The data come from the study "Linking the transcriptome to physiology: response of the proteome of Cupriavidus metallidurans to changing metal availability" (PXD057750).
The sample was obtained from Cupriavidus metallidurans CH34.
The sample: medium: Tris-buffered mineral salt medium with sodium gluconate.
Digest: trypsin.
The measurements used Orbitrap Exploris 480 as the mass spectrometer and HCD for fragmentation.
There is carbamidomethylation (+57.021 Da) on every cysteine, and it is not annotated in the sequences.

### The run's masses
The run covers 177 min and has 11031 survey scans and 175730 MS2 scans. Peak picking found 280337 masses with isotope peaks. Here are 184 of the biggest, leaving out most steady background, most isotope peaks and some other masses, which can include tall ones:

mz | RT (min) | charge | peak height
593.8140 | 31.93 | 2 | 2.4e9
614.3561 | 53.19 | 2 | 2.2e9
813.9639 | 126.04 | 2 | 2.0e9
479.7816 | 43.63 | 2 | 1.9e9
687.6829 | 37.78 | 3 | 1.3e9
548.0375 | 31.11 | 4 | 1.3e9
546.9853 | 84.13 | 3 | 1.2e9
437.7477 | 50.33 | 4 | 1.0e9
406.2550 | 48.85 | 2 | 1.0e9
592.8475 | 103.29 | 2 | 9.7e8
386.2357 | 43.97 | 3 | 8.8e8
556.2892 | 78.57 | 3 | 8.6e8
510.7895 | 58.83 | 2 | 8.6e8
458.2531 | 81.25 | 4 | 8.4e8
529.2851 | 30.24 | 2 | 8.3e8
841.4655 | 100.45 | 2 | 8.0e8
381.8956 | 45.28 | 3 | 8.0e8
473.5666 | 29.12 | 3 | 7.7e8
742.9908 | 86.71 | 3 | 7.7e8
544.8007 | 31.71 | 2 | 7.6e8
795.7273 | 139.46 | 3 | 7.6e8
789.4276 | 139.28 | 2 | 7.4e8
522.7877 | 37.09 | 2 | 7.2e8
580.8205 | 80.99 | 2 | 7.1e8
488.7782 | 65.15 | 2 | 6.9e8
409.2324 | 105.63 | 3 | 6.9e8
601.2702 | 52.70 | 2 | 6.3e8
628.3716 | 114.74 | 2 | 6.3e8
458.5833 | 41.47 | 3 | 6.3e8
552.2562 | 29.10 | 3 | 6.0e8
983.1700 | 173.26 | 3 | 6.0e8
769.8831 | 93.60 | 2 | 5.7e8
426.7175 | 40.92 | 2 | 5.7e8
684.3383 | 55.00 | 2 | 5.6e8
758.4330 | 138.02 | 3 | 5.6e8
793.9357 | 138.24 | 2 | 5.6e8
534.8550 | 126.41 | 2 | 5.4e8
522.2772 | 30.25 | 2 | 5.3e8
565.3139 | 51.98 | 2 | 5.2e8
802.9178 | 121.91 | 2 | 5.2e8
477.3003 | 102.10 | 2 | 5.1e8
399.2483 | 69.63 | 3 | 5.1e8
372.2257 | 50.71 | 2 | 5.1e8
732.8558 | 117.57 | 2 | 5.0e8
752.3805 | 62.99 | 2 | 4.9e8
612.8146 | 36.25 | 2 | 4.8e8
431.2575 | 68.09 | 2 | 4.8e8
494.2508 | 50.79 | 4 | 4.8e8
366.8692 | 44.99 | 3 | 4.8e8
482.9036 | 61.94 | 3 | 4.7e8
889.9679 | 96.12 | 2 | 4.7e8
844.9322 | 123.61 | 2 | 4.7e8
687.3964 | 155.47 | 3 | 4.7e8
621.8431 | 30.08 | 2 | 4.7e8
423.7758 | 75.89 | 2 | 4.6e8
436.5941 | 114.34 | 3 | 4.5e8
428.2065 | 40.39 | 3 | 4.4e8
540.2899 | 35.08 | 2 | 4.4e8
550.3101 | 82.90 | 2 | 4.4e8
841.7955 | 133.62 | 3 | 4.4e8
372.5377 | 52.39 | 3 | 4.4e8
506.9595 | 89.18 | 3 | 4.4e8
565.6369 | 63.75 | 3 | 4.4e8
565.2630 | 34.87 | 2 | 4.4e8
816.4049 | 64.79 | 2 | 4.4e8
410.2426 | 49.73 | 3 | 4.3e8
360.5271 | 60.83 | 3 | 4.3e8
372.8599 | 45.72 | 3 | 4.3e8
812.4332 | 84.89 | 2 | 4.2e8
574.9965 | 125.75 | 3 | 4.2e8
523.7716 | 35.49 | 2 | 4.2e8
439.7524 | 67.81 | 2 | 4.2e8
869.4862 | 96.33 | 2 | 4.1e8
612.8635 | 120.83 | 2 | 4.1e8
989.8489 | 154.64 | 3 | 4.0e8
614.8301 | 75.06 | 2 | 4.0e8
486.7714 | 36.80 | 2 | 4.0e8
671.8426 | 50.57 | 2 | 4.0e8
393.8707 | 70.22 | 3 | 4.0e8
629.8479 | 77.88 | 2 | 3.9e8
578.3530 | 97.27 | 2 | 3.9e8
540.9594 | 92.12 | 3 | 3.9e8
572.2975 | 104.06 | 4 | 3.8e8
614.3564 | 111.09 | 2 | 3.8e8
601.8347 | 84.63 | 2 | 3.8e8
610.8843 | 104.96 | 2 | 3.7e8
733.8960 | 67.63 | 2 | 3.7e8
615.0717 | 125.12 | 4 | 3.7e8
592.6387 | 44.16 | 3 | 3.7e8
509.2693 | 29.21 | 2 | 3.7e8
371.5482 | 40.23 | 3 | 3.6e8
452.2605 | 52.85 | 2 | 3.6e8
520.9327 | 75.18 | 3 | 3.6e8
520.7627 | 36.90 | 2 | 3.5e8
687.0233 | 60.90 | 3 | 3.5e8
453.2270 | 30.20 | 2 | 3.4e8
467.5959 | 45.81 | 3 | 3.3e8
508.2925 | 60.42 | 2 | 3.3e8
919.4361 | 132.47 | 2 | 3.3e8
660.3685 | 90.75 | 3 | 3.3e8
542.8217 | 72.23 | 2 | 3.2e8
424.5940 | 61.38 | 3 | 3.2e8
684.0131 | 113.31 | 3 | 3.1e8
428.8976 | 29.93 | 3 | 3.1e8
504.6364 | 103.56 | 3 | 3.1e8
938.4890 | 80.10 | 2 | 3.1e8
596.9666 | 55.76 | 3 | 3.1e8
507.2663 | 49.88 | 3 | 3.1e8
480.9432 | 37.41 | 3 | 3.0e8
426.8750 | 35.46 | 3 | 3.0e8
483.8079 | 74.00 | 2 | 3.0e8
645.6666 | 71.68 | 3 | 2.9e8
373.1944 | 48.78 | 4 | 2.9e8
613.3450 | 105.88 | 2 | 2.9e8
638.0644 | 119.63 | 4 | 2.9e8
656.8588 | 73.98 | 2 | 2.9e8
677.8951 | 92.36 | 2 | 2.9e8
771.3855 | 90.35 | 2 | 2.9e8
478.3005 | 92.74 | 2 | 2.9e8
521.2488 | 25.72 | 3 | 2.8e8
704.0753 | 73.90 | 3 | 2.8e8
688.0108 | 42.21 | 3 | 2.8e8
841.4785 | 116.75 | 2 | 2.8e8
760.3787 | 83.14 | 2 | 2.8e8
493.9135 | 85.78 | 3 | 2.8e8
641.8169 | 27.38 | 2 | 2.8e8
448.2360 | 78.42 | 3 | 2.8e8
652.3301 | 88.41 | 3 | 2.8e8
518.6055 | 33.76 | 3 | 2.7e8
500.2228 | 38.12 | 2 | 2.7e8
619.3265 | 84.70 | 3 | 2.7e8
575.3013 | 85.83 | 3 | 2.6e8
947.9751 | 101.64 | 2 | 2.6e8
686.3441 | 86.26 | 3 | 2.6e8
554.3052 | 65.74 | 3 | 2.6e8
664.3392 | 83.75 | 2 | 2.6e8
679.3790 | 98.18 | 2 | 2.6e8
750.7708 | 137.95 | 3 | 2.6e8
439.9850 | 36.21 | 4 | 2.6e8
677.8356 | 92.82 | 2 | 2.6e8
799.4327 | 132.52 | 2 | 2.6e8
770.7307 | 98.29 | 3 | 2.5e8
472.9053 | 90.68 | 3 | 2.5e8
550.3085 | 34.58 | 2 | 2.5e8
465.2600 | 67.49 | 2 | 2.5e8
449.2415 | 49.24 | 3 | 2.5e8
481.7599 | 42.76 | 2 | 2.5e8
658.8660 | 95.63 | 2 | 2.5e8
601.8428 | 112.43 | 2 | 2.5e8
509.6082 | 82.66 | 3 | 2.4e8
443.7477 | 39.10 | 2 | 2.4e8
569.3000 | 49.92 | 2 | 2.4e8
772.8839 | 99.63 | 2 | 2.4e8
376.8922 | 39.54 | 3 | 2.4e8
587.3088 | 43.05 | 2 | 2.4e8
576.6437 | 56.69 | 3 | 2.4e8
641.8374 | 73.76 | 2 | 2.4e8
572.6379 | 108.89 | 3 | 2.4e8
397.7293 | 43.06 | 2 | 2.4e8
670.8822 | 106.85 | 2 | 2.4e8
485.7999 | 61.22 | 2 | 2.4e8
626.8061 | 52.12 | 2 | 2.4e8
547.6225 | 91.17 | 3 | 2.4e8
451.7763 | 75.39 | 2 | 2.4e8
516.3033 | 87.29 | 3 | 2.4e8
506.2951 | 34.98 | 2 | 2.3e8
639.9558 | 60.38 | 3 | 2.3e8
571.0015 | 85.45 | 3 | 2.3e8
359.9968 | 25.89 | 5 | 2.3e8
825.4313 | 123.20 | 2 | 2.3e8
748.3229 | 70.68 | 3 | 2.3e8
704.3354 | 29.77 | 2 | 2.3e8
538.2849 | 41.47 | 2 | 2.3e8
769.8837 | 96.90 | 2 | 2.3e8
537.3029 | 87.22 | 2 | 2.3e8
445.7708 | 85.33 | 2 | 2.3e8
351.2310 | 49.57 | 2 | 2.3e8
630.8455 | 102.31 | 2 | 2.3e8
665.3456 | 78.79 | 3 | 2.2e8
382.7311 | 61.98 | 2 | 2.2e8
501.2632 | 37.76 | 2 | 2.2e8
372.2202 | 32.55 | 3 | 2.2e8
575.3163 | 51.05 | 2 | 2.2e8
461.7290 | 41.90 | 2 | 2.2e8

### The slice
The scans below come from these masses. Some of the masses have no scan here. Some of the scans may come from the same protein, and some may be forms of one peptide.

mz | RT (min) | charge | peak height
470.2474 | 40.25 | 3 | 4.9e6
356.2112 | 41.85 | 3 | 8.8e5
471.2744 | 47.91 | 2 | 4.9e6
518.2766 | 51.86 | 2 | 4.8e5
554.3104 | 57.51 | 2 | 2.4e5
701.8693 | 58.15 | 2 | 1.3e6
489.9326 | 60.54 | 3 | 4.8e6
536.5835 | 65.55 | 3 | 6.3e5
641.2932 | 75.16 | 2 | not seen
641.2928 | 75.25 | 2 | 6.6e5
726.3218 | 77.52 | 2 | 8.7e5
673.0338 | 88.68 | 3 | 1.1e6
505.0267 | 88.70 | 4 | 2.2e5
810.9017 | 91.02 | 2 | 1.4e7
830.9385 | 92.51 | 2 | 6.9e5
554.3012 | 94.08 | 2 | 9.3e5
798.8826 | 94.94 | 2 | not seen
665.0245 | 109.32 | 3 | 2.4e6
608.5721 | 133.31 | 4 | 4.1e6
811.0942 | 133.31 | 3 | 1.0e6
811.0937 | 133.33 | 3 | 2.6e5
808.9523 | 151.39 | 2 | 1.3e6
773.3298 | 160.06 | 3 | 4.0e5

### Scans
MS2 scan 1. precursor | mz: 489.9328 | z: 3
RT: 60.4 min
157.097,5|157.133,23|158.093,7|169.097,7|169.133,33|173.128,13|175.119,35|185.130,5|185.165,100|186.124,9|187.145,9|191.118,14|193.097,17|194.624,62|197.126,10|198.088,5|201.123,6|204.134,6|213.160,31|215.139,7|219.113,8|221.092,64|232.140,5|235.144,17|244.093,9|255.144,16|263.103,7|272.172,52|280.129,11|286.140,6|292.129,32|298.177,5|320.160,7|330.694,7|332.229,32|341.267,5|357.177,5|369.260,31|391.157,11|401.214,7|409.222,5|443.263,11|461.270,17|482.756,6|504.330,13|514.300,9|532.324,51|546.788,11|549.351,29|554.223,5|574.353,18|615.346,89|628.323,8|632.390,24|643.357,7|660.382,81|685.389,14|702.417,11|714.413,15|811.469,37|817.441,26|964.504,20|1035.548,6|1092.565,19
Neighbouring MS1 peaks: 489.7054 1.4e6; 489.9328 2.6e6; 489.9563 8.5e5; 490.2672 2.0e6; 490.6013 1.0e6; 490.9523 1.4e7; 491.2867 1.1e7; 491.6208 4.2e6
Possible peptides: no confident match

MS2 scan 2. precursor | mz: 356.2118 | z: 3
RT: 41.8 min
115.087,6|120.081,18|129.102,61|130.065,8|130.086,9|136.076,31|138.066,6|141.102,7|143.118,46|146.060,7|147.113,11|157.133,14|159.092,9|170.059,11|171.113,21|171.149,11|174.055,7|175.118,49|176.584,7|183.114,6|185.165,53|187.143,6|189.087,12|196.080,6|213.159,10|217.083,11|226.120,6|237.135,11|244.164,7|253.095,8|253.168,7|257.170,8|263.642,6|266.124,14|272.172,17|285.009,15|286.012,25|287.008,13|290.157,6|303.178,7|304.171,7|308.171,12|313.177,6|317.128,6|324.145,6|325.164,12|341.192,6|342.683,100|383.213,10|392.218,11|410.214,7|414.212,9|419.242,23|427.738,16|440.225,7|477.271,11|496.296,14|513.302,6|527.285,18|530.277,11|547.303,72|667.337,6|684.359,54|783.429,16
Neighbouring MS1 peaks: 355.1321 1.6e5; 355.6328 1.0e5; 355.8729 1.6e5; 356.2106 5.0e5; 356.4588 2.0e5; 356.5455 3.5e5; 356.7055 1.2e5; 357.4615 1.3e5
Possible peptides:
* LVAVHQMIR: confident, 99%
Source protein: N-acetylmuramoyl-L-alanine amidase AmiC (amiC, Q1LR14)
Peaks accounted for: 143.118 internal-VA-CO | 171.113 internal-VA | 175.118 y1 | 185.165 a2 | 213.159 b2 | 237.135 internal-VH | 266.124 internal-HQ | 308.171 internal-AVH | 342.683 y5(2+) | 392.218 y6(2+) | 419.242 y3 | 427.738 y7(2+) | 477.271 y8(2+) | 530.277 y4-NH3 | 547.303 y4 | 667.337 y5-NH3 | 684.359 y5 | 783.429 y6

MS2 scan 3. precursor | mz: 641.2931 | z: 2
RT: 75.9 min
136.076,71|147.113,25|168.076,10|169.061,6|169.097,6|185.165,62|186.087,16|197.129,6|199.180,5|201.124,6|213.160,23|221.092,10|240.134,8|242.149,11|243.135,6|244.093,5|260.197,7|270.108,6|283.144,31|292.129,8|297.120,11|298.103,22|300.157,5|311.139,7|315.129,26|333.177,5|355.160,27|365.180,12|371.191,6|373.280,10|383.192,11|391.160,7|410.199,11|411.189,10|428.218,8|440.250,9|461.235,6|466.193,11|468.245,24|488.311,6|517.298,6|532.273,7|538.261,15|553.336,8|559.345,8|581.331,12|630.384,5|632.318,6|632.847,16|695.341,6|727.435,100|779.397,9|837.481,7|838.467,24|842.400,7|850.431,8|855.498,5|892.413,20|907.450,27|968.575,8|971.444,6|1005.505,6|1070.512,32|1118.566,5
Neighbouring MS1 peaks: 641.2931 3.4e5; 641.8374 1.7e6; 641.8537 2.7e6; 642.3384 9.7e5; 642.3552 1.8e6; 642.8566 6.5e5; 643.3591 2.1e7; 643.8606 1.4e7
Possible peptides:
* YFEFYAGAADK: confident, 99%
Source protein: Gamma-Glu-gamma-aminobutyraldehyde dehydrogenase, NAD(P)H-dependent (puuC, Q1LQL3)
Peaks accounted for: 136.076 Imm-Y | 147.113 y1 | 283.144 a2 | 311.139 b2 | 333.177 y3 | 461.235 y5 | 532.273 y6 | 695.341 y7 | 842.400 y8 | 971.444 y9
Another precursor seems to contribute: QGELQPAADLLK (2+), giving 186.087 b2 | 260.197 y2 | 315.129 b3 | 373.280 y3 | 488.311 y4 | 559.345 y5 | 630.384 y6 | 727.435 y7 | 855.498 y8 | 968.575 y9

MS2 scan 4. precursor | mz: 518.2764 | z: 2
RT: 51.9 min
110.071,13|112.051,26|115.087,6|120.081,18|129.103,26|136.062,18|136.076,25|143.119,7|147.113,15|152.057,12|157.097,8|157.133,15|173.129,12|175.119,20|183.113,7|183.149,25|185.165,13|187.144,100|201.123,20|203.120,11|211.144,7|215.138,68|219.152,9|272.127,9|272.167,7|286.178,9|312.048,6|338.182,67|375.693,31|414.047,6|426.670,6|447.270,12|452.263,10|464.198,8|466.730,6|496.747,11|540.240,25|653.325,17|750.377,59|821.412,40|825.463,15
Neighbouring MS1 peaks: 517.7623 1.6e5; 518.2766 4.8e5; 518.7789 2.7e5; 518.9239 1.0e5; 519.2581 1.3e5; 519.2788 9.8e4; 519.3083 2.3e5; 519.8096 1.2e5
Possible peptides:
* TLAPISDYR: confident, 99%
Source protein: N-acetylmuramoyl-L-alanine amidase AmiC (amiC, Q1LR14)
Peaks accounted for: 136.076 Imm-Y | 173.129 internal-IS-CO | 175.119 y1 | 183.113 internal-IS-H2O | 183.149 internal-PI-CO | 187.144 a2 | 201.123 internal-IS | 211.144 internal-PI | 215.138 b2 | 286.178 b3 | 338.182 y2 | 375.693 y6(2+) | 540.240 y4 | 653.325 y5 | 750.377 y6 | 821.412 y7

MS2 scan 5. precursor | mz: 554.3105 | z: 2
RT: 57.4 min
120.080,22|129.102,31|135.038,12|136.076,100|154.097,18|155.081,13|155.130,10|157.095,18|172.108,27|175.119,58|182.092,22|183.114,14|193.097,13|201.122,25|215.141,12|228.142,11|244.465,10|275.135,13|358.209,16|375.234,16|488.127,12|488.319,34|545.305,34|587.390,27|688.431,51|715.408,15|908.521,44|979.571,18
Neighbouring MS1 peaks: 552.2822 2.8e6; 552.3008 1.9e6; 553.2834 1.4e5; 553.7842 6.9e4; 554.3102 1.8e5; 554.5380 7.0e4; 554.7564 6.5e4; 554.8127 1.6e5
Possible peptides:
* QAGYTVLTVR: confident, 99%
Source protein: Gamma-Glu-gamma-aminobutyraldehyde dehydrogenase, NAD(P)H-dependent (puuC, Q1LQL3)
Peaks accounted for: 136.076 Imm-Y | 172.108 a2 | 175.119 y1 | 182.092 b2-H2O | 183.114 internal-TV-H2O | 201.122 internal-TV | 215.141 internal-LT | 358.209 y3-NH3 | 375.234 y3 | 488.319 y4 | 545.305 prec-H2O(2+) | 587.390 y5 | 688.431 y6 | 908.521 y8 | 979.571 y9

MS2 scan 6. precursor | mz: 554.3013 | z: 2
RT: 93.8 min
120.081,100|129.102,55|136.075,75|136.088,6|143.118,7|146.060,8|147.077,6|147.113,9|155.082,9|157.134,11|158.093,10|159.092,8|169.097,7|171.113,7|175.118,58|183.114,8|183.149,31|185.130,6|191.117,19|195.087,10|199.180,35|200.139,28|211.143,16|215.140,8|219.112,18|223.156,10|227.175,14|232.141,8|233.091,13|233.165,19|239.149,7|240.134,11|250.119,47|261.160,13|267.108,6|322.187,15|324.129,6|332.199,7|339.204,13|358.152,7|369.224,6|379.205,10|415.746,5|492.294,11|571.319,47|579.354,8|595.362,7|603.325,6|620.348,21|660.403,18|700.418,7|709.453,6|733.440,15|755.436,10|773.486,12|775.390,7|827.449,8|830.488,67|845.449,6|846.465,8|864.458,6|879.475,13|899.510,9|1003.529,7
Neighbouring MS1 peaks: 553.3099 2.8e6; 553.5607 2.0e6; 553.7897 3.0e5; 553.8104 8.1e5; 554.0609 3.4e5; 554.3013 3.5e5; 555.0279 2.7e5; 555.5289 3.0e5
Possible peptides:
* NYPLQIFGR: confident, 99%
Source protein: Gamma-Glu-gamma-aminobutyraldehyde dehydrogenase, NAD(P)H-dependent (puuC, Q1LQL3)
Peaks accounted for: 120.081 Imm-F | 136.075 Imm-Y | 158.093 y1-NH3 | 175.118 y1 | 183.149 internal-PL-CO | 211.143 internal-PL | 232.141 y2 | 233.165 internal-IF-CO | 250.119 a2 | 261.160 internal-IF | 339.204 internal-PLQ | 379.205 y3 | 415.746 y7(2+) | 492.294 y4 | 603.325 y5-NH3 | 620.348 y5 | 733.440 y6 | 830.488 y7

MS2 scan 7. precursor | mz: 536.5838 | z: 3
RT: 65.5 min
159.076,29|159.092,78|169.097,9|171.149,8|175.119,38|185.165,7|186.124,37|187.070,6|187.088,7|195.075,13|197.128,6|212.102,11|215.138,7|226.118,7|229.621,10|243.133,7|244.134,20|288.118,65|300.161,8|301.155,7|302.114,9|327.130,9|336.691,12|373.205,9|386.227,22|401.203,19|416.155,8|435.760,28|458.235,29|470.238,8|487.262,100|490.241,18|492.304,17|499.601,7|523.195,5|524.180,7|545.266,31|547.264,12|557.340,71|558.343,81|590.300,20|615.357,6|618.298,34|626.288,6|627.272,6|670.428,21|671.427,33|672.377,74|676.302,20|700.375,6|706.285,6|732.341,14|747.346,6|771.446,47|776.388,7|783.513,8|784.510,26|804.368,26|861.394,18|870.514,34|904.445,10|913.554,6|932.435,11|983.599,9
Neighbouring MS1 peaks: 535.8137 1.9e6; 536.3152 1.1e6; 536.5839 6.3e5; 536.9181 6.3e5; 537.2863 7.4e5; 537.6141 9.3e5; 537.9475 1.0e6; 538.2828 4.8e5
Possible peptides:
* RAFDGAWGAMSPADR: confident, 99%
Source protein: Gamma-Glu-gamma-aminobutyraldehyde dehydrogenase, NAD(P)H-dependent (puuC, Q1LQL3)
Peaks accounted for: 159.092 Imm-W | 175.119 y1 | 229.621 y4(2+) | 458.235 y4 | 490.241 b4 | 545.266 y5 | 547.264 b5 | 590.300 a6 | 618.298 b6 | 676.302 y6 | 747.346 y7 | 776.388 a7 | 804.368 b7 | 861.394 b8 | 904.445 a9 | 932.435 b9
Another precursor seems to contribute: NPNDWIVVGKPQSR (3+), giving 212.102 b2 | 487.262 y4 | 615.357 y5 | 672.377 y6 | 771.446 y7 | 870.514 y8 | 983.599 y9

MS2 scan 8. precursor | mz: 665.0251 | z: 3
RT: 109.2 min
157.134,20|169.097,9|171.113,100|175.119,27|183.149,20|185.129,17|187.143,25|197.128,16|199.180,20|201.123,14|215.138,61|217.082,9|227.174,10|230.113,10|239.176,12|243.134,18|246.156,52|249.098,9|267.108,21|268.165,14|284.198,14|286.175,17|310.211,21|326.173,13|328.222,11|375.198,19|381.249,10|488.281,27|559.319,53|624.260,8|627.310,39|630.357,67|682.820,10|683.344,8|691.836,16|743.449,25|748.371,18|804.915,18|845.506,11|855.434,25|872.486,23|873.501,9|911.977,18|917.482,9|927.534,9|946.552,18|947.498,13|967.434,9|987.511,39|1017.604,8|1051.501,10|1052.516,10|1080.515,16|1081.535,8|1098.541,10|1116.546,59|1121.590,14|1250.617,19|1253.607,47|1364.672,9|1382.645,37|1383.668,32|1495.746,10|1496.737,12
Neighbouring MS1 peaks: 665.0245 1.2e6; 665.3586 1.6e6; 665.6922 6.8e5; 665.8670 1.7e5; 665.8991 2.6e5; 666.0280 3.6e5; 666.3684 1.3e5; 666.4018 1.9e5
Possible peptides:
* VALTLIEHEDELAALEAR: confident, 99%
Source protein: Gamma-Glu-gamma-aminobutyraldehyde dehydrogenase, NAD(P)H-dependent (puuC, Q1LQL3)
Peaks accounted for: 157.134 internal-AL-CO | 171.113 b2 | 175.119 y1 | 185.129 internal-AL | 187.143 internal-LT-CO | 197.128 internal-LT-H2O | 199.180 internal-LI-CO | 215.138 internal-LT | 227.174 internal-LI | 243.134 internal-IE | 246.156 y2 | 249.098 internal-EH-H2O | 267.108 internal-EH | 268.165 internal-ALT-H2O | 284.198 b3 | 286.175 internal-ALT | 310.211 internal-LTL-H2O | 328.222 internal-LTL | 375.198 y3 | 488.281 y4 | 559.319 y5 | 627.310 y11(2+) | 630.357 y6 | 682.820 y12-H2O(2+) | 691.836 y12(2+) | 743.449 y7 | 748.371 y13(2+) | 804.915 y14(2+) | 855.434 y15(2+) | 872.486 y8 | 911.977 y16(2+) | 947.498 y17(2+) | 987.511 y9 | 1098.541 y10-H2O | 1116.546 y10 | 1121.590 b10 | 1250.617 b11 | 1253.607 y11 | 1382.645 y12 | 1495.746 y13 | 1496.737 y13 isotope

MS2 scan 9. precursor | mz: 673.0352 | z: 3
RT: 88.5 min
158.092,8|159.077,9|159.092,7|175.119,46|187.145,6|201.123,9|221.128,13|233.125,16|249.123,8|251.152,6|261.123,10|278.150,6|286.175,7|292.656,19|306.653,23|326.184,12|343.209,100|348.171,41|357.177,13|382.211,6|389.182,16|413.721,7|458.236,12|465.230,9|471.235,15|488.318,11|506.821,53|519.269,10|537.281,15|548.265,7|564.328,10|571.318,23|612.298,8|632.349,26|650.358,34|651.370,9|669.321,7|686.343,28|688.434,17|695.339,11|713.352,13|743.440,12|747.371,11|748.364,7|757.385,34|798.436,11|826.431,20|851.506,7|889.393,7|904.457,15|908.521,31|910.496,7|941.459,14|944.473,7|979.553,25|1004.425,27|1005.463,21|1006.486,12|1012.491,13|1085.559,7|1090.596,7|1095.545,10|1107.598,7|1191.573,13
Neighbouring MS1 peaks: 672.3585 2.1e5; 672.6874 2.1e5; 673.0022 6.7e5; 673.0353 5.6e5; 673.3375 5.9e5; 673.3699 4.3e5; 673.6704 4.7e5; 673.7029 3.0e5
Compared with scan 5, this peptide measures about 909.48 Da heavier. Shared peaks include scan 5's y1, y4, y6, y8 and y9.
Possible peptides:
* LHGQTIPYQAGYTVLTVR: confident, 99%
Source protein: Gamma-Glu-gamma-aminobutyraldehyde dehydrogenase, NAD(P)H-dependent (puuC, Q1LQL3)
Peaks accounted for: 158.092 y1-NH3 | 175.119 y1 | 251.152 b2 | 389.182 internal-PYQ | 488.318 y4 | 519.269 b5-H2O | 537.281 b5 | 632.349 b6-H2O | 650.358 b6 | 688.434 y6 | 851.506 y7 | 908.521 y8 | 910.496 b8 | 979.553 y9 | 1090.596 y10-NH3 | 1107.598 y10

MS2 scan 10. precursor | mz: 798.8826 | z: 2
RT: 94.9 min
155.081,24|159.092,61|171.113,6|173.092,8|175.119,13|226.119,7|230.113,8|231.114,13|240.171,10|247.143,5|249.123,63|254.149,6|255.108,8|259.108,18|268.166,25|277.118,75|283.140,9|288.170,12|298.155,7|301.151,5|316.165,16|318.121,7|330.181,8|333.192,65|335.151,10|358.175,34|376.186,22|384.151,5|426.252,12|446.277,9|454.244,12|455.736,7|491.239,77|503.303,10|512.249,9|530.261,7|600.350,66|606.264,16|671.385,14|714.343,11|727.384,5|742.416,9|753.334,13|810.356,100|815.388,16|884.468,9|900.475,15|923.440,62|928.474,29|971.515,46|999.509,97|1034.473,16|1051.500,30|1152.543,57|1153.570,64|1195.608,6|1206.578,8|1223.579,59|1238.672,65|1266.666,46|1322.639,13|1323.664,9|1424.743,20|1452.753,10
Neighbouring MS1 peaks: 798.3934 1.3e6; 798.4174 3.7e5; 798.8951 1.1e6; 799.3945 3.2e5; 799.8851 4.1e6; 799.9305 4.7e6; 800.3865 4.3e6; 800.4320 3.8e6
Possible peptides: no reliable match

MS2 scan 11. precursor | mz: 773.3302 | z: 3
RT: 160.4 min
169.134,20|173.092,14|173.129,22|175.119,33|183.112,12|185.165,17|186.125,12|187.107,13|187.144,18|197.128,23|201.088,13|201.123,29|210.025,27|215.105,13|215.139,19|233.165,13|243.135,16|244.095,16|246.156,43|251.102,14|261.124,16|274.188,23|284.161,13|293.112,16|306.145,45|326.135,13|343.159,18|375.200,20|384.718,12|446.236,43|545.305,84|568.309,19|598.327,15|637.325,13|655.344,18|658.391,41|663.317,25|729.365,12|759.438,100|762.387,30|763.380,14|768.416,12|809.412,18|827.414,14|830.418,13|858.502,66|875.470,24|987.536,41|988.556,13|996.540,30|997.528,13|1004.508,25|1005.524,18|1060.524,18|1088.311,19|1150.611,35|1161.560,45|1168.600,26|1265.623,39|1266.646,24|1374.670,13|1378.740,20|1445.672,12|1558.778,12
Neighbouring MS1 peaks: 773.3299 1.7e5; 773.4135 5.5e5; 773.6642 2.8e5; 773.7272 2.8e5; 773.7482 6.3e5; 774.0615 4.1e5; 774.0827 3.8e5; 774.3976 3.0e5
Possible peptides: no reliable match
Seems to contain ions of: TAPVSGVQSLLDYEVTLVAEAR (3+), giving 173.092 b2 | 175.119 y1 | 246.156 y2 | 375.200 y3 | 446.236 y4 | 545.305 y5 | 658.391 y6 | 759.438 y7 | 858.502 y8 | 1150.611 y10

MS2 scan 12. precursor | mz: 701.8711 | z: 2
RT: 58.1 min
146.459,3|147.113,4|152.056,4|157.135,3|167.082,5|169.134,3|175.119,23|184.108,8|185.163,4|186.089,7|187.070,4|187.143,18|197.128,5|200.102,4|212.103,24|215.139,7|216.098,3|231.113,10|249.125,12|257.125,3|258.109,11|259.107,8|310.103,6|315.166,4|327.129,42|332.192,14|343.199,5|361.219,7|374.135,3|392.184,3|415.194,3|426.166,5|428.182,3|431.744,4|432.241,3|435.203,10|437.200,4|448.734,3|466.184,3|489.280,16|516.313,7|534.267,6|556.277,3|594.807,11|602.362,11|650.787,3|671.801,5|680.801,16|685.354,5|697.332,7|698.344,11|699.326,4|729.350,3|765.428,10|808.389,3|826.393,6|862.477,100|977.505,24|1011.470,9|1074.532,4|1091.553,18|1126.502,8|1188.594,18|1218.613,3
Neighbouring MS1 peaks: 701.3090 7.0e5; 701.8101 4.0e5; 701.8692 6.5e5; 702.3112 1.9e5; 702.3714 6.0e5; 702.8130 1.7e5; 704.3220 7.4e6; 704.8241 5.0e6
Possible peptides:
* ITPNDPYIQSVR: confident, 99%
Source protein: N-acetylmuramoyl-L-alanine amidase AmiC (amiC, Q1LR14)
Peaks accounted for: 175.119 y1 | 184.108 internal-PN-CO | 187.143 a2 | 197.128 b2-H2O | 212.103 internal-PN | 215.139 b2 | 216.098 internal-QS | 315.166 internal-QSV | 327.129 internal-PND | 361.219 y3 | 431.744 y7(2+) | 489.280 y4 | 594.807 y10(2+) | 602.362 y5 | 765.428 y6 | 862.477 y7 | 977.505 y8 | 1074.532 y9-NH3 | 1091.553 y9 | 1188.594 y10

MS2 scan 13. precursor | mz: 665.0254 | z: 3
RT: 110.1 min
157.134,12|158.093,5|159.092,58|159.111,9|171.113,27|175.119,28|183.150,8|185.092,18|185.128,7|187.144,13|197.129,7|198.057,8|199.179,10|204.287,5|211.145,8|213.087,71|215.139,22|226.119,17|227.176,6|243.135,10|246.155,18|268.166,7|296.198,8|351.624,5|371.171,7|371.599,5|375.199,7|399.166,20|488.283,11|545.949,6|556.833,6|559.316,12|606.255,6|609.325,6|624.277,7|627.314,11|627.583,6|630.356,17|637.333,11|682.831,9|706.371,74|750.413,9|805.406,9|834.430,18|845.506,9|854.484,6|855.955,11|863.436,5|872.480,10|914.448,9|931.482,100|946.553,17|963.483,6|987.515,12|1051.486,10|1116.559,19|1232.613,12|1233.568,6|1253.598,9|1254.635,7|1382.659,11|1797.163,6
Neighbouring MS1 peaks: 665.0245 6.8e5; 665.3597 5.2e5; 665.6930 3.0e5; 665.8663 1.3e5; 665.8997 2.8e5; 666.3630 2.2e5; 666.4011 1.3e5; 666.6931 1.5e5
The same precursor as scan 8. The peaks in common include scan 8's y5, y6, y8, y9, y10, y11, y11(2+) and y12.
Possible peptides:
* VALTLIEHEDELAALEAR: confident, 99%
Source protein: Gamma-Glu-gamma-aminobutyraldehyde dehydrogenase, NAD(P)H-dependent (puuC, Q1LQL3)
Peaks accounted for: 158.093 y1-NH3 | 171.113 b2 | 175.119 y1 | 246.155 y2 | 375.199 y3 | 488.283 y4 | 559.316 y5 | 627.314 y11(2+) | 630.356 y6 | 682.831 y12-H2O(2+) | 854.484 y8-H2O | 872.480 y8 | 987.515 y9 | 1116.559 y10 | 1232.613 b11-H2O | 1253.598 y11 | 1382.659 y12

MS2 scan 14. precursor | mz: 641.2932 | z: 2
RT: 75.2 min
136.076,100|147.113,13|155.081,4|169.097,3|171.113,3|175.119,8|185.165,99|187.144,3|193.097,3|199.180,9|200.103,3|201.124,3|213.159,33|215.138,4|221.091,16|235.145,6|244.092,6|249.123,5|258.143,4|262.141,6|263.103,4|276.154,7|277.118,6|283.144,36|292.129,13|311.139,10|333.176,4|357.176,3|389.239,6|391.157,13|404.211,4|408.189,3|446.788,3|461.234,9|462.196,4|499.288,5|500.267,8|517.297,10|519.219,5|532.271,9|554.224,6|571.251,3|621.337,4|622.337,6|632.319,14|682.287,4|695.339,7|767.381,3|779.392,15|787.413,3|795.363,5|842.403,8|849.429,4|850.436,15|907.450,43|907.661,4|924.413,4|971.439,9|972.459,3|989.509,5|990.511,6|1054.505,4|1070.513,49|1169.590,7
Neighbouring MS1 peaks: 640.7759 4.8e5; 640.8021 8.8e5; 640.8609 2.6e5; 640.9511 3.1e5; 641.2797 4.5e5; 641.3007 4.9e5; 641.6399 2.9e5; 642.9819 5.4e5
Same precursor as scan 3. Shared peaks include that scan's b2, y1, y3, y5, y6, y7, y8 and y9.
Possible peptides:
* YFEFYAGAADK: confident, 99%
Source protein: Gamma-Glu-gamma-aminobutyraldehyde dehydrogenase, NAD(P)H-dependent (puuC, Q1LQL3)
Peaks accounted for: 136.076 Imm-Y | 147.113 y1 | 200.103 internal-AGA | 262.141 y2 | 283.144 a2 | 292.129 internal-YAG | 311.139 b2 | 333.176 y3 | 404.211 y4 | 461.234 y5 | 532.271 y6 | 695.339 y7 | 842.403 y8 | 971.439 y9
Another precursor seems to contribute: IVYGAFDQIEK (2+), giving 213.159 b2 | 276.154 y2 | 389.239 y3 | 517.297 y4 | 632.319 y5 | 779.392 y6 | 907.450 y8 | 1070.513 y9

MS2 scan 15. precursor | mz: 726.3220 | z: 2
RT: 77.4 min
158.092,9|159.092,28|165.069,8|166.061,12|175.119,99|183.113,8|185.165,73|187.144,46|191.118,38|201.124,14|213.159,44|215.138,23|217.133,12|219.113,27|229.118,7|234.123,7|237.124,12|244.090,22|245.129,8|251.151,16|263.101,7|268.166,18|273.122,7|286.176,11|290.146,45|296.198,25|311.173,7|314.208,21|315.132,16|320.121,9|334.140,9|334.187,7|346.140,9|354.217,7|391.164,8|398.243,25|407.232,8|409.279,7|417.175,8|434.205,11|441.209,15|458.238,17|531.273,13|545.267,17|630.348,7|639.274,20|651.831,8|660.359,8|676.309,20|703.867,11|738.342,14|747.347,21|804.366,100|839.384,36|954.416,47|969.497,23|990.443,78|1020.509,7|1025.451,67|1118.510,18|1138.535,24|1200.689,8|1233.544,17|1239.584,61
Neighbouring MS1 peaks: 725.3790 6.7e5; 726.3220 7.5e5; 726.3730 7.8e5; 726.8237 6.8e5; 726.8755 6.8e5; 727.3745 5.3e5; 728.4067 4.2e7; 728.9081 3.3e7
Against scan 7, this peptide measures about 156.10 Da lighter. Recurring here: scan 7's y1, y4, y5, y6 and y7. Shifted by that mass: scan 7's b4 to 334.140 (b3 here), b5 to 391.164 (b4 here).
Possible peptides:
* AFDGAWGAMSPADR: confident, 99%
Source protein: Gamma-Glu-gamma-aminobutyraldehyde dehydrogenase, NAD(P)H-dependent (puuC, Q1LQL3)
Peaks accounted for: 158.092 y1-NH3 | 159.092 Imm-W | 175.119 y1 | 191.118 a2 | 219.113 b2 | 273.122 y2-NH3 | 290.146 y2 | 334.140 b3 | 391.164 b4 | 441.209 y4-NH3 | 458.238 y4 | 545.267 y5 | 676.309 y6 | 747.347 y7 | 804.366 y8 | 990.443 y9 | 1118.510 y11 | 1233.544 y12
Another precursor seems to contribute: IVTLADTVYADDR (2+), giving 213.159 b2 | 314.208 b3 | 639.274 y5 | 738.342 y6 | 954.416 y8 | 1025.451 y9 | 1138.535 y10 | 1239.584 y11

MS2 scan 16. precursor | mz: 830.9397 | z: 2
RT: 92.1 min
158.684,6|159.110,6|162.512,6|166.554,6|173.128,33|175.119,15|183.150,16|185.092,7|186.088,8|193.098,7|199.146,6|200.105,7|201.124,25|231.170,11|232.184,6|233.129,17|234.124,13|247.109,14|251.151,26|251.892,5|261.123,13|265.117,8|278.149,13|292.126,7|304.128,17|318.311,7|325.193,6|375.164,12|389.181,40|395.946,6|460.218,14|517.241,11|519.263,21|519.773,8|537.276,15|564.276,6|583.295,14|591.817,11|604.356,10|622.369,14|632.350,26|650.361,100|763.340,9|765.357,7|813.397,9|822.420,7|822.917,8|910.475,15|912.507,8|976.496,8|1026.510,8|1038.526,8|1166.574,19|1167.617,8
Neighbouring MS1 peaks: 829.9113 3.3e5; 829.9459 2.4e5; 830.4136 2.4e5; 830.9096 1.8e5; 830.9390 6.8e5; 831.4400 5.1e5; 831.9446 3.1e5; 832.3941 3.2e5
Against scan 9, this peptide measures about 356.22 Da lighter. The peaks in common include that scan's b2, b5, b6 and b8.
Possible peptides:
* LHGQTIPYQAGYTVL: confident, 99%
Source protein: Gamma-Glu-gamma-aminobutyraldehyde dehydrogenase, NAD(P)H-dependent (puuC, Q1LQL3)
Peaks accounted for: 231.170 y2 | 251.151 b2 | 292.126 internal-AGY | 389.181 internal-PYQ | 460.218 internal-PYQA | 517.241 internal-PYQAG | 519.263 b5-H2O | 519.773 b9(2+) | 537.276 b5 | 622.369 a6 | 632.350 b6-H2O | 650.361 b6 | 822.420 prec-NH3(2+) | 822.917 prec-NH3(2+) isotope | 910.475 b8 | 1038.526 b9 | 1166.574 b11

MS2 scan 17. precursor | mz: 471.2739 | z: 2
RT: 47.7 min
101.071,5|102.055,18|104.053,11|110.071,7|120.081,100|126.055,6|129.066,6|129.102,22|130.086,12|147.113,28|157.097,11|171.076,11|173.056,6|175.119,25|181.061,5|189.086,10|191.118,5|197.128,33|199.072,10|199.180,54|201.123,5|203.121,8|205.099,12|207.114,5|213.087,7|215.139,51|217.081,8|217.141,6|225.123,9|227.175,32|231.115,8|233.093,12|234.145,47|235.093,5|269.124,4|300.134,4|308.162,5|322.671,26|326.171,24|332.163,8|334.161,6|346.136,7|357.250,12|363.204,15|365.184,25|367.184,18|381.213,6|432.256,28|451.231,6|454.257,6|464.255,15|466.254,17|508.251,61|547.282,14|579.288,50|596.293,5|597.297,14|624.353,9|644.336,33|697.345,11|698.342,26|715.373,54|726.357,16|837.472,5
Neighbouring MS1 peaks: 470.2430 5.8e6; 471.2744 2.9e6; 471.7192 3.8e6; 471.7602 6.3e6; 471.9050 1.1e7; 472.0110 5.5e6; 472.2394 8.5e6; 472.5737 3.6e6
Possible peptides:
* LIAPDSGLR: confident, 99%
Source protein: Gamma-Glu-gamma-aminobutyraldehyde dehydrogenase, NAD(P)H-dependent (puuC, Q1LQL3)
Peaks accounted for: 175.119 y1 | 199.180 a2 | 227.175 b2 | 322.671 y6(2+) | 432.256 y4 | 547.282 y5 | 644.336 y6 | 698.342 y7-NH3 | 715.373 y7
Another precursor seems to contribute: ESFAGFER (2+), giving 217.081 b2 | 451.231 y3 | 508.251 y4 | 579.288 y5 | 726.357 y6

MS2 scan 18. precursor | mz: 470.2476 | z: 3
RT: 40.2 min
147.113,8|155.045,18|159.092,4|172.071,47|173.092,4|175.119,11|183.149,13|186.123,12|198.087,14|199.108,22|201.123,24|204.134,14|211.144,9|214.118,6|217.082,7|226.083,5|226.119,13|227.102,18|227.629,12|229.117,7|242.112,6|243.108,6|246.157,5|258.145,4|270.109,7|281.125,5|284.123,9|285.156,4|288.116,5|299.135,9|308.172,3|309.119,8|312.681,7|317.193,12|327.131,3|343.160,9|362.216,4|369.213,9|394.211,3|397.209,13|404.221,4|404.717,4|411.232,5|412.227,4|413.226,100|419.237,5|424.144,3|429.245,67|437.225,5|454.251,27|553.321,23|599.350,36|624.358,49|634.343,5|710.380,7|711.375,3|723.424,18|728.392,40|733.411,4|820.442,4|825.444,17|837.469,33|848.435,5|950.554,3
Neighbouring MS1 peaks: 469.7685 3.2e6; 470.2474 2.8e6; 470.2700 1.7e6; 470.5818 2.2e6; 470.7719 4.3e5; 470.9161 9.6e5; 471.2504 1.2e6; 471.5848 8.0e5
Possible peptides:
* GNATDINVAVHAAR: confident, 99%
Source protein: Gamma-Glu-gamma-aminobutyraldehyde dehydrogenase, NAD(P)H-dependent (puuC, Q1LQL3)
Peaks accounted for: 155.045 b2-NH3 | 172.071 b2 | 175.119 y1 | 226.083 b3-NH3 | 227.629 y4(2+) | 243.108 b3 | 246.157 y2 | 270.109 internal-ATD-H2O | 285.156 internal-NVA | 288.116 internal-ATD | 308.172 internal-AVH | 312.681 y6(2+) | 317.193 y3 | 327.131 b4-NH3 | 343.160 internal-DIN | 362.216 y7(2+) | 413.226 y12(3+) | 419.237 y8(2+) | 437.225 y4-NH3 | 454.251 y4 | 553.321 y5 | 624.358 y6 | 723.424 y7 | 820.442 y8-NH3 | 837.469 y8 | 950.554 y9
Another precursor seems to contribute: LPEGLPQGK (2+), giving 147.113 y1 | 204.134 y2 | 211.144 b2 | 397.209 b4 | 429.245 y4 | 599.350 y6 | 728.392 y7 | 825.444 y8

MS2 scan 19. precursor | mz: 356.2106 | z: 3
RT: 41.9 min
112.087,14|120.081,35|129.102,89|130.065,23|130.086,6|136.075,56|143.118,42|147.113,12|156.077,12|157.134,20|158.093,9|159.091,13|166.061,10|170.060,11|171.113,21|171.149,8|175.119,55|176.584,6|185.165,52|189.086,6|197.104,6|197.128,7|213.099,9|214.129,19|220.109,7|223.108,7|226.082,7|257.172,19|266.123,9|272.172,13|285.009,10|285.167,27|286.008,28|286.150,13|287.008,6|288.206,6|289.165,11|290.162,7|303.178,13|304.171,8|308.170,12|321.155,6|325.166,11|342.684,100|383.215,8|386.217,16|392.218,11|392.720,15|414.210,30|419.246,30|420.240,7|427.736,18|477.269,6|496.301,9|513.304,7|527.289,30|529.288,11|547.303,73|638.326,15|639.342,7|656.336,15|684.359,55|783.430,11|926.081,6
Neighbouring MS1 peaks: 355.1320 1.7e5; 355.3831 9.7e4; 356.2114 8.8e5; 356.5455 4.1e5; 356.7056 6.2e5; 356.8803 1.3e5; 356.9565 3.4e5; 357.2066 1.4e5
Same precursor as scan 2 and at about the same time. The peaks in common include scan 2's y3, y4, y5, y5(2+), y6, y6(2+), y7(2+) and y8(2+).
Possible peptides:
* LVAVHQMIR: confident, 99%
Source protein: N-acetylmuramoyl-L-alanine amidase AmiC (amiC, Q1LR14)
Peaks accounted for: 112.087 Imm-R-NH3 | 158.093 y1-NH3 | 175.119 y1 | 185.165 a2 | 288.206 y2 | 308.170 internal-AVH | 342.684 y5(2+) | 392.218 y6(2+) | 419.246 y3 | 427.736 y7(2+) | 477.269 y8(2+) | 529.288 y4-H2O | 547.303 y4 | 684.359 y5 | 783.430 y6

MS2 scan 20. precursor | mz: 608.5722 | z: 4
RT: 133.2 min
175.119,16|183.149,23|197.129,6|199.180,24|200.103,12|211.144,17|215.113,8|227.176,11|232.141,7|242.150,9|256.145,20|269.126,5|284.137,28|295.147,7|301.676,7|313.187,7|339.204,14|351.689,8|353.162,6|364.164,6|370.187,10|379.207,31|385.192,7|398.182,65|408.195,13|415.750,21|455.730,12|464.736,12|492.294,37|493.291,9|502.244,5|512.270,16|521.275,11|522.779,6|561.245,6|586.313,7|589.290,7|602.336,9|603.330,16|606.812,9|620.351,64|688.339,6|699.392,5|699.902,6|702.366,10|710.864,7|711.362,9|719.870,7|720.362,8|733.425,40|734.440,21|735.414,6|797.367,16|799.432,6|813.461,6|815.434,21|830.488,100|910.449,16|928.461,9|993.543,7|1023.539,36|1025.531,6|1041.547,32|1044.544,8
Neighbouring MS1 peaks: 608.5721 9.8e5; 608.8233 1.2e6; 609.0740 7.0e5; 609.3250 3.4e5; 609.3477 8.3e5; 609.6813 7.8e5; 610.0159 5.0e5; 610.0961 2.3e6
Compared with scan 6, the neutral mass is about 1323.67 Da heavier. The peaks in common include that scan's y1, y2, y3, y4, y5, y6, y7 and y7(2+).
Possible peptides:
* EPHGVTGHIIPWNYPLQIFGR: confident, 99%
Source protein: Gamma-Glu-gamma-aminobutyraldehyde dehydrogenase, NAD(P)H-dependent (puuC, Q1LQL3)
Peaks accounted for: 175.119 y1 | 183.149 internal-IP-CO | 199.180 internal-II-CO | 211.144 internal-IP | 215.113 y2-NH3 | 227.176 internal-II | 232.141 y2 | 242.150 internal-LQ | 256.145 internal-PW-CO | 284.137 internal-PW | 339.204 internal-PLQ | 364.164 b3 | 379.207 y3 | 398.182 internal-PWN | 408.195 b8(2+) | 415.750 y7(2+) | 455.730 b9-H2O(2+) | 464.736 b9(2+) | 492.294 y4 | 502.244 b5-H2O | 512.270 b10-H2O(2+) | 521.275 b10(2+) | 561.245 internal-PWNY | 603.330 y5-NH3 | 620.351 y5 | 710.864 b13-H2O(2+) | 711.362 b13-NH3(2+) | 719.870 b13(2+) | 733.425 y6 | 797.367 b8-H2O | 813.461 y7-NH3 | 830.488 y7 | 910.449 b9-H2O | 928.461 b9 | 993.543 y8 | 1023.539 b10-H2O | 1041.547 b10

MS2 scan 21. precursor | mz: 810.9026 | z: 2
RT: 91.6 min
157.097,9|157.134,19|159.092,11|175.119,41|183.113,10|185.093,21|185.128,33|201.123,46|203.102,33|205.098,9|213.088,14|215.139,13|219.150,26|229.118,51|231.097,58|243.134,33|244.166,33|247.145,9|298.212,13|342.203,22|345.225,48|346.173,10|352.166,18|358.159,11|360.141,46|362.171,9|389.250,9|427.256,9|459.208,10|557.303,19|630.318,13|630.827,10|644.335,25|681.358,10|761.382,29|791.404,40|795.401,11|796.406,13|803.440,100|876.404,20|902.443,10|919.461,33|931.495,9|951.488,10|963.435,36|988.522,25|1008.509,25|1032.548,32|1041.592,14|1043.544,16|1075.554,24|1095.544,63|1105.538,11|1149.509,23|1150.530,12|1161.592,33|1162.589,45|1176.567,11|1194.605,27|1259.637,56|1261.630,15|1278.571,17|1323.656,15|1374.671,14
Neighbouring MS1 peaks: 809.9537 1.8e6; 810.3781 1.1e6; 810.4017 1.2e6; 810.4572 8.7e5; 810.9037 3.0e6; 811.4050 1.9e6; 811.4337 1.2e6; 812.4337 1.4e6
Possible peptides:
* VFDPSSGQPFAEIAR: confident, 99%
Source protein: Gamma-Glu-gamma-aminobutyraldehyde dehydrogenase, NAD(P)H-dependent (puuC, Q1LQL3)
Peaks accounted for: 175.119 y1 | 219.150 a2 | 247.145 b2 | 362.171 b3 | 630.318 y12(2+) | 803.440 y7 | 931.495 y8 | 988.522 y9 | 1075.554 y10 | 1162.589 y11 | 1259.637 y12 | 1374.671 y13
Another precursor seems to contribute: TEEVELQFSPDGIR (2+), giving 231.097 b2 | 345.225 y3 | 360.141 b3 | 459.208 b4 | 557.303 y5 | 644.335 y6 | 791.404 y7 | 919.461 y8 | 1032.548 y9 | 1161.592 y10

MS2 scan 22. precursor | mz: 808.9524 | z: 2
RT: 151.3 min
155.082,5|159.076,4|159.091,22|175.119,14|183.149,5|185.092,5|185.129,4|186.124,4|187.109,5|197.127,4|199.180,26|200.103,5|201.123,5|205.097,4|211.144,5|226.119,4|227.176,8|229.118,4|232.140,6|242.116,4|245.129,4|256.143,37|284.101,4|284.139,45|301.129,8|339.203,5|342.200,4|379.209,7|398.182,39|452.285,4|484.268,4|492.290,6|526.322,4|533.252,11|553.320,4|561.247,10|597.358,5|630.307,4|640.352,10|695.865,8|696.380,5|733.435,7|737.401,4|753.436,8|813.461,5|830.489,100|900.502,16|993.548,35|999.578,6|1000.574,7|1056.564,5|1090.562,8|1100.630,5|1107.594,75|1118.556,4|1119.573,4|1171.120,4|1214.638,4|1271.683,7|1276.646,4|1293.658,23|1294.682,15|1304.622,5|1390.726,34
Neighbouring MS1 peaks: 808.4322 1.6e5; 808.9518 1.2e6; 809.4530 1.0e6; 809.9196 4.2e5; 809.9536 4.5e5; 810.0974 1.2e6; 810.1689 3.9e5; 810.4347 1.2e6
Against scan 6, this peptide measures about 509.30 Da heavier. The peaks in common include scan 6's y1, y2, y3, y4, y6 and y7.
Possible peptides:
* IIPWNYPLQIFGR: confident, 99%
Source protein: Gamma-Glu-gamma-aminobutyraldehyde dehydrogenase, NAD(P)H-dependent (puuC, Q1LQL3)
Peaks accounted for: 159.091 Imm-W | 175.119 y1 | 183.149 internal-IP-CO | 199.180 a2 | 205.097 internal-FG | 211.144 internal-IP | 227.176 b2 | 232.140 y2 | 256.143 internal-PW-CO | 284.139 internal-PW | 301.129 internal-WN | 339.203 internal-PLQ | 379.209 y3 | 398.182 internal-PWN | 452.285 internal-PLQI | 492.290 y4 | 561.247 internal-PWNY | 695.865 y11(2+) | 733.435 y6 | 813.461 y7-NH3 | 830.489 y7 | 993.548 y8 | 1090.562 y9-NH3 | 1107.594 y9 | 1276.646 y10-NH3 | 1390.726 y11

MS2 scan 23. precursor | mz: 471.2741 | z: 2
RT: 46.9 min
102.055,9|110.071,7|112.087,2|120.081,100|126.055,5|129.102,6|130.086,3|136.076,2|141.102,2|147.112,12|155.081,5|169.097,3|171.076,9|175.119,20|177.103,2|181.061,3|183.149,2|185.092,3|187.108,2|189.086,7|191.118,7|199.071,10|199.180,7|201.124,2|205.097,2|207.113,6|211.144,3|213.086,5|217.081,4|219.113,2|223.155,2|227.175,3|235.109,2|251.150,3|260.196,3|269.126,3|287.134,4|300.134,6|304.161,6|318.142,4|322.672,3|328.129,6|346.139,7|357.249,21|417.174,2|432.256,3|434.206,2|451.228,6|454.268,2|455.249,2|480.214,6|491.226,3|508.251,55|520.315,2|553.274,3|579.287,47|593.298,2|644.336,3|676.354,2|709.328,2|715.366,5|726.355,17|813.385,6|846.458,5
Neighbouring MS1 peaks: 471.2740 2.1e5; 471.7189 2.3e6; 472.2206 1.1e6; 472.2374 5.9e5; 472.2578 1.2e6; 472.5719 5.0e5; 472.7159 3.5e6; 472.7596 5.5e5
Same precursor as scan 17. Recurring here: scan 17's b2, y1, y4, y6, y6(2+) and y7.
Possible peptides:
* LIAPDSGLR: fairly confident, 90%
Source protein: Gamma-Glu-gamma-aminobutyraldehyde dehydrogenase, NAD(P)H-dependent (puuC, Q1LQL3)
Peaks accounted for: 112.087 Imm-R-NH3 | 175.119 y1 | 199.180 a2 | 227.175 b2 | 322.672 y6(2+) | 432.256 y4 | 644.336 y6 | 715.366 y7
Another precursor seems to contribute: ESFAGFER (2+), giving 217.081 b2 | 304.161 y2 | 451.228 y3 | 508.251 y4 | 579.287 y5 | 726.355 y6 | 813.385 y7

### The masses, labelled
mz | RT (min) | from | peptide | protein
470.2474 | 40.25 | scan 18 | GNATDINVAVHAAR | puuC
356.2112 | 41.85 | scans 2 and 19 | LVAVHQMIR | amiC
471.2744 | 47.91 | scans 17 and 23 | LIAPDSGLR | puuC
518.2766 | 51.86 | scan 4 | TLAPISDYR | amiC
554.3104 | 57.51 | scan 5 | QAGYTVLTVR | puuC
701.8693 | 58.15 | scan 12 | ITPNDPYIQSVR | amiC
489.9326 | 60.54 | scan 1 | not assigned | -
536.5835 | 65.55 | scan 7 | RAFDGAWGAMSPADR | puuC
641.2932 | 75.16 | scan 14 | YFEFYAGAADK | puuC
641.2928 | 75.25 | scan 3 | YFEFYAGAADK | puuC
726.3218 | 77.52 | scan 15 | AFDGAWGAMSPADR | puuC
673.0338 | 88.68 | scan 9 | LHGQTIPYQAGYTVLTVR | puuC
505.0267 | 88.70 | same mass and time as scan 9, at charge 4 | LHGQTIPYQAGYTVLTVR | puuC
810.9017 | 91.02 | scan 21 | VFDPSSGQPFAEIAR | puuC
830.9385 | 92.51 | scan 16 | LHGQTIPYQAGYTVL | puuC
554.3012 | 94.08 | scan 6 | NYPLQIFGR | puuC
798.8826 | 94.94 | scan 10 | not assigned | -
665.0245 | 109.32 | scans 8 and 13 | VALTLIEHEDELAALEAR | puuC
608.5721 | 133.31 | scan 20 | EPHGVTGHIIPWNYPLQIFGR | puuC
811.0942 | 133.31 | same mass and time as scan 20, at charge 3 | EPHGVTGHIIPWNYPLQIFGR | puuC
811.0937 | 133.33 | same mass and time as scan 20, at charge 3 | EPHGVTGHIIPWNYPLQIFGR | puuC
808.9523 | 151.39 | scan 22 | IIPWNYPLQIFGR | puuC
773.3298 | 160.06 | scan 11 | not assigned | -

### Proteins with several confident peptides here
- Scans 2, 4, 12 and 19: 3 peptides of N-acetylmuramoyl-L-alanine amidase AmiC (amiC, Q1LR14). These scans cover residues 73-81, 106-117 and 142-150 of its 497 residues.
- Scans 3, 5, 6, 7, 8, 9, 13, 14, 15, 16, 17, 18, 20, 21, 22 and 23: 13 peptides of Gamma-Glu-gamma-aminobutyraldehyde dehydrogenase, NAD(P)H-dependent (puuC, Q1LQL3). These scans cover residues 11-19, 22-65, 72-89 and 108-157 of its 478 residues.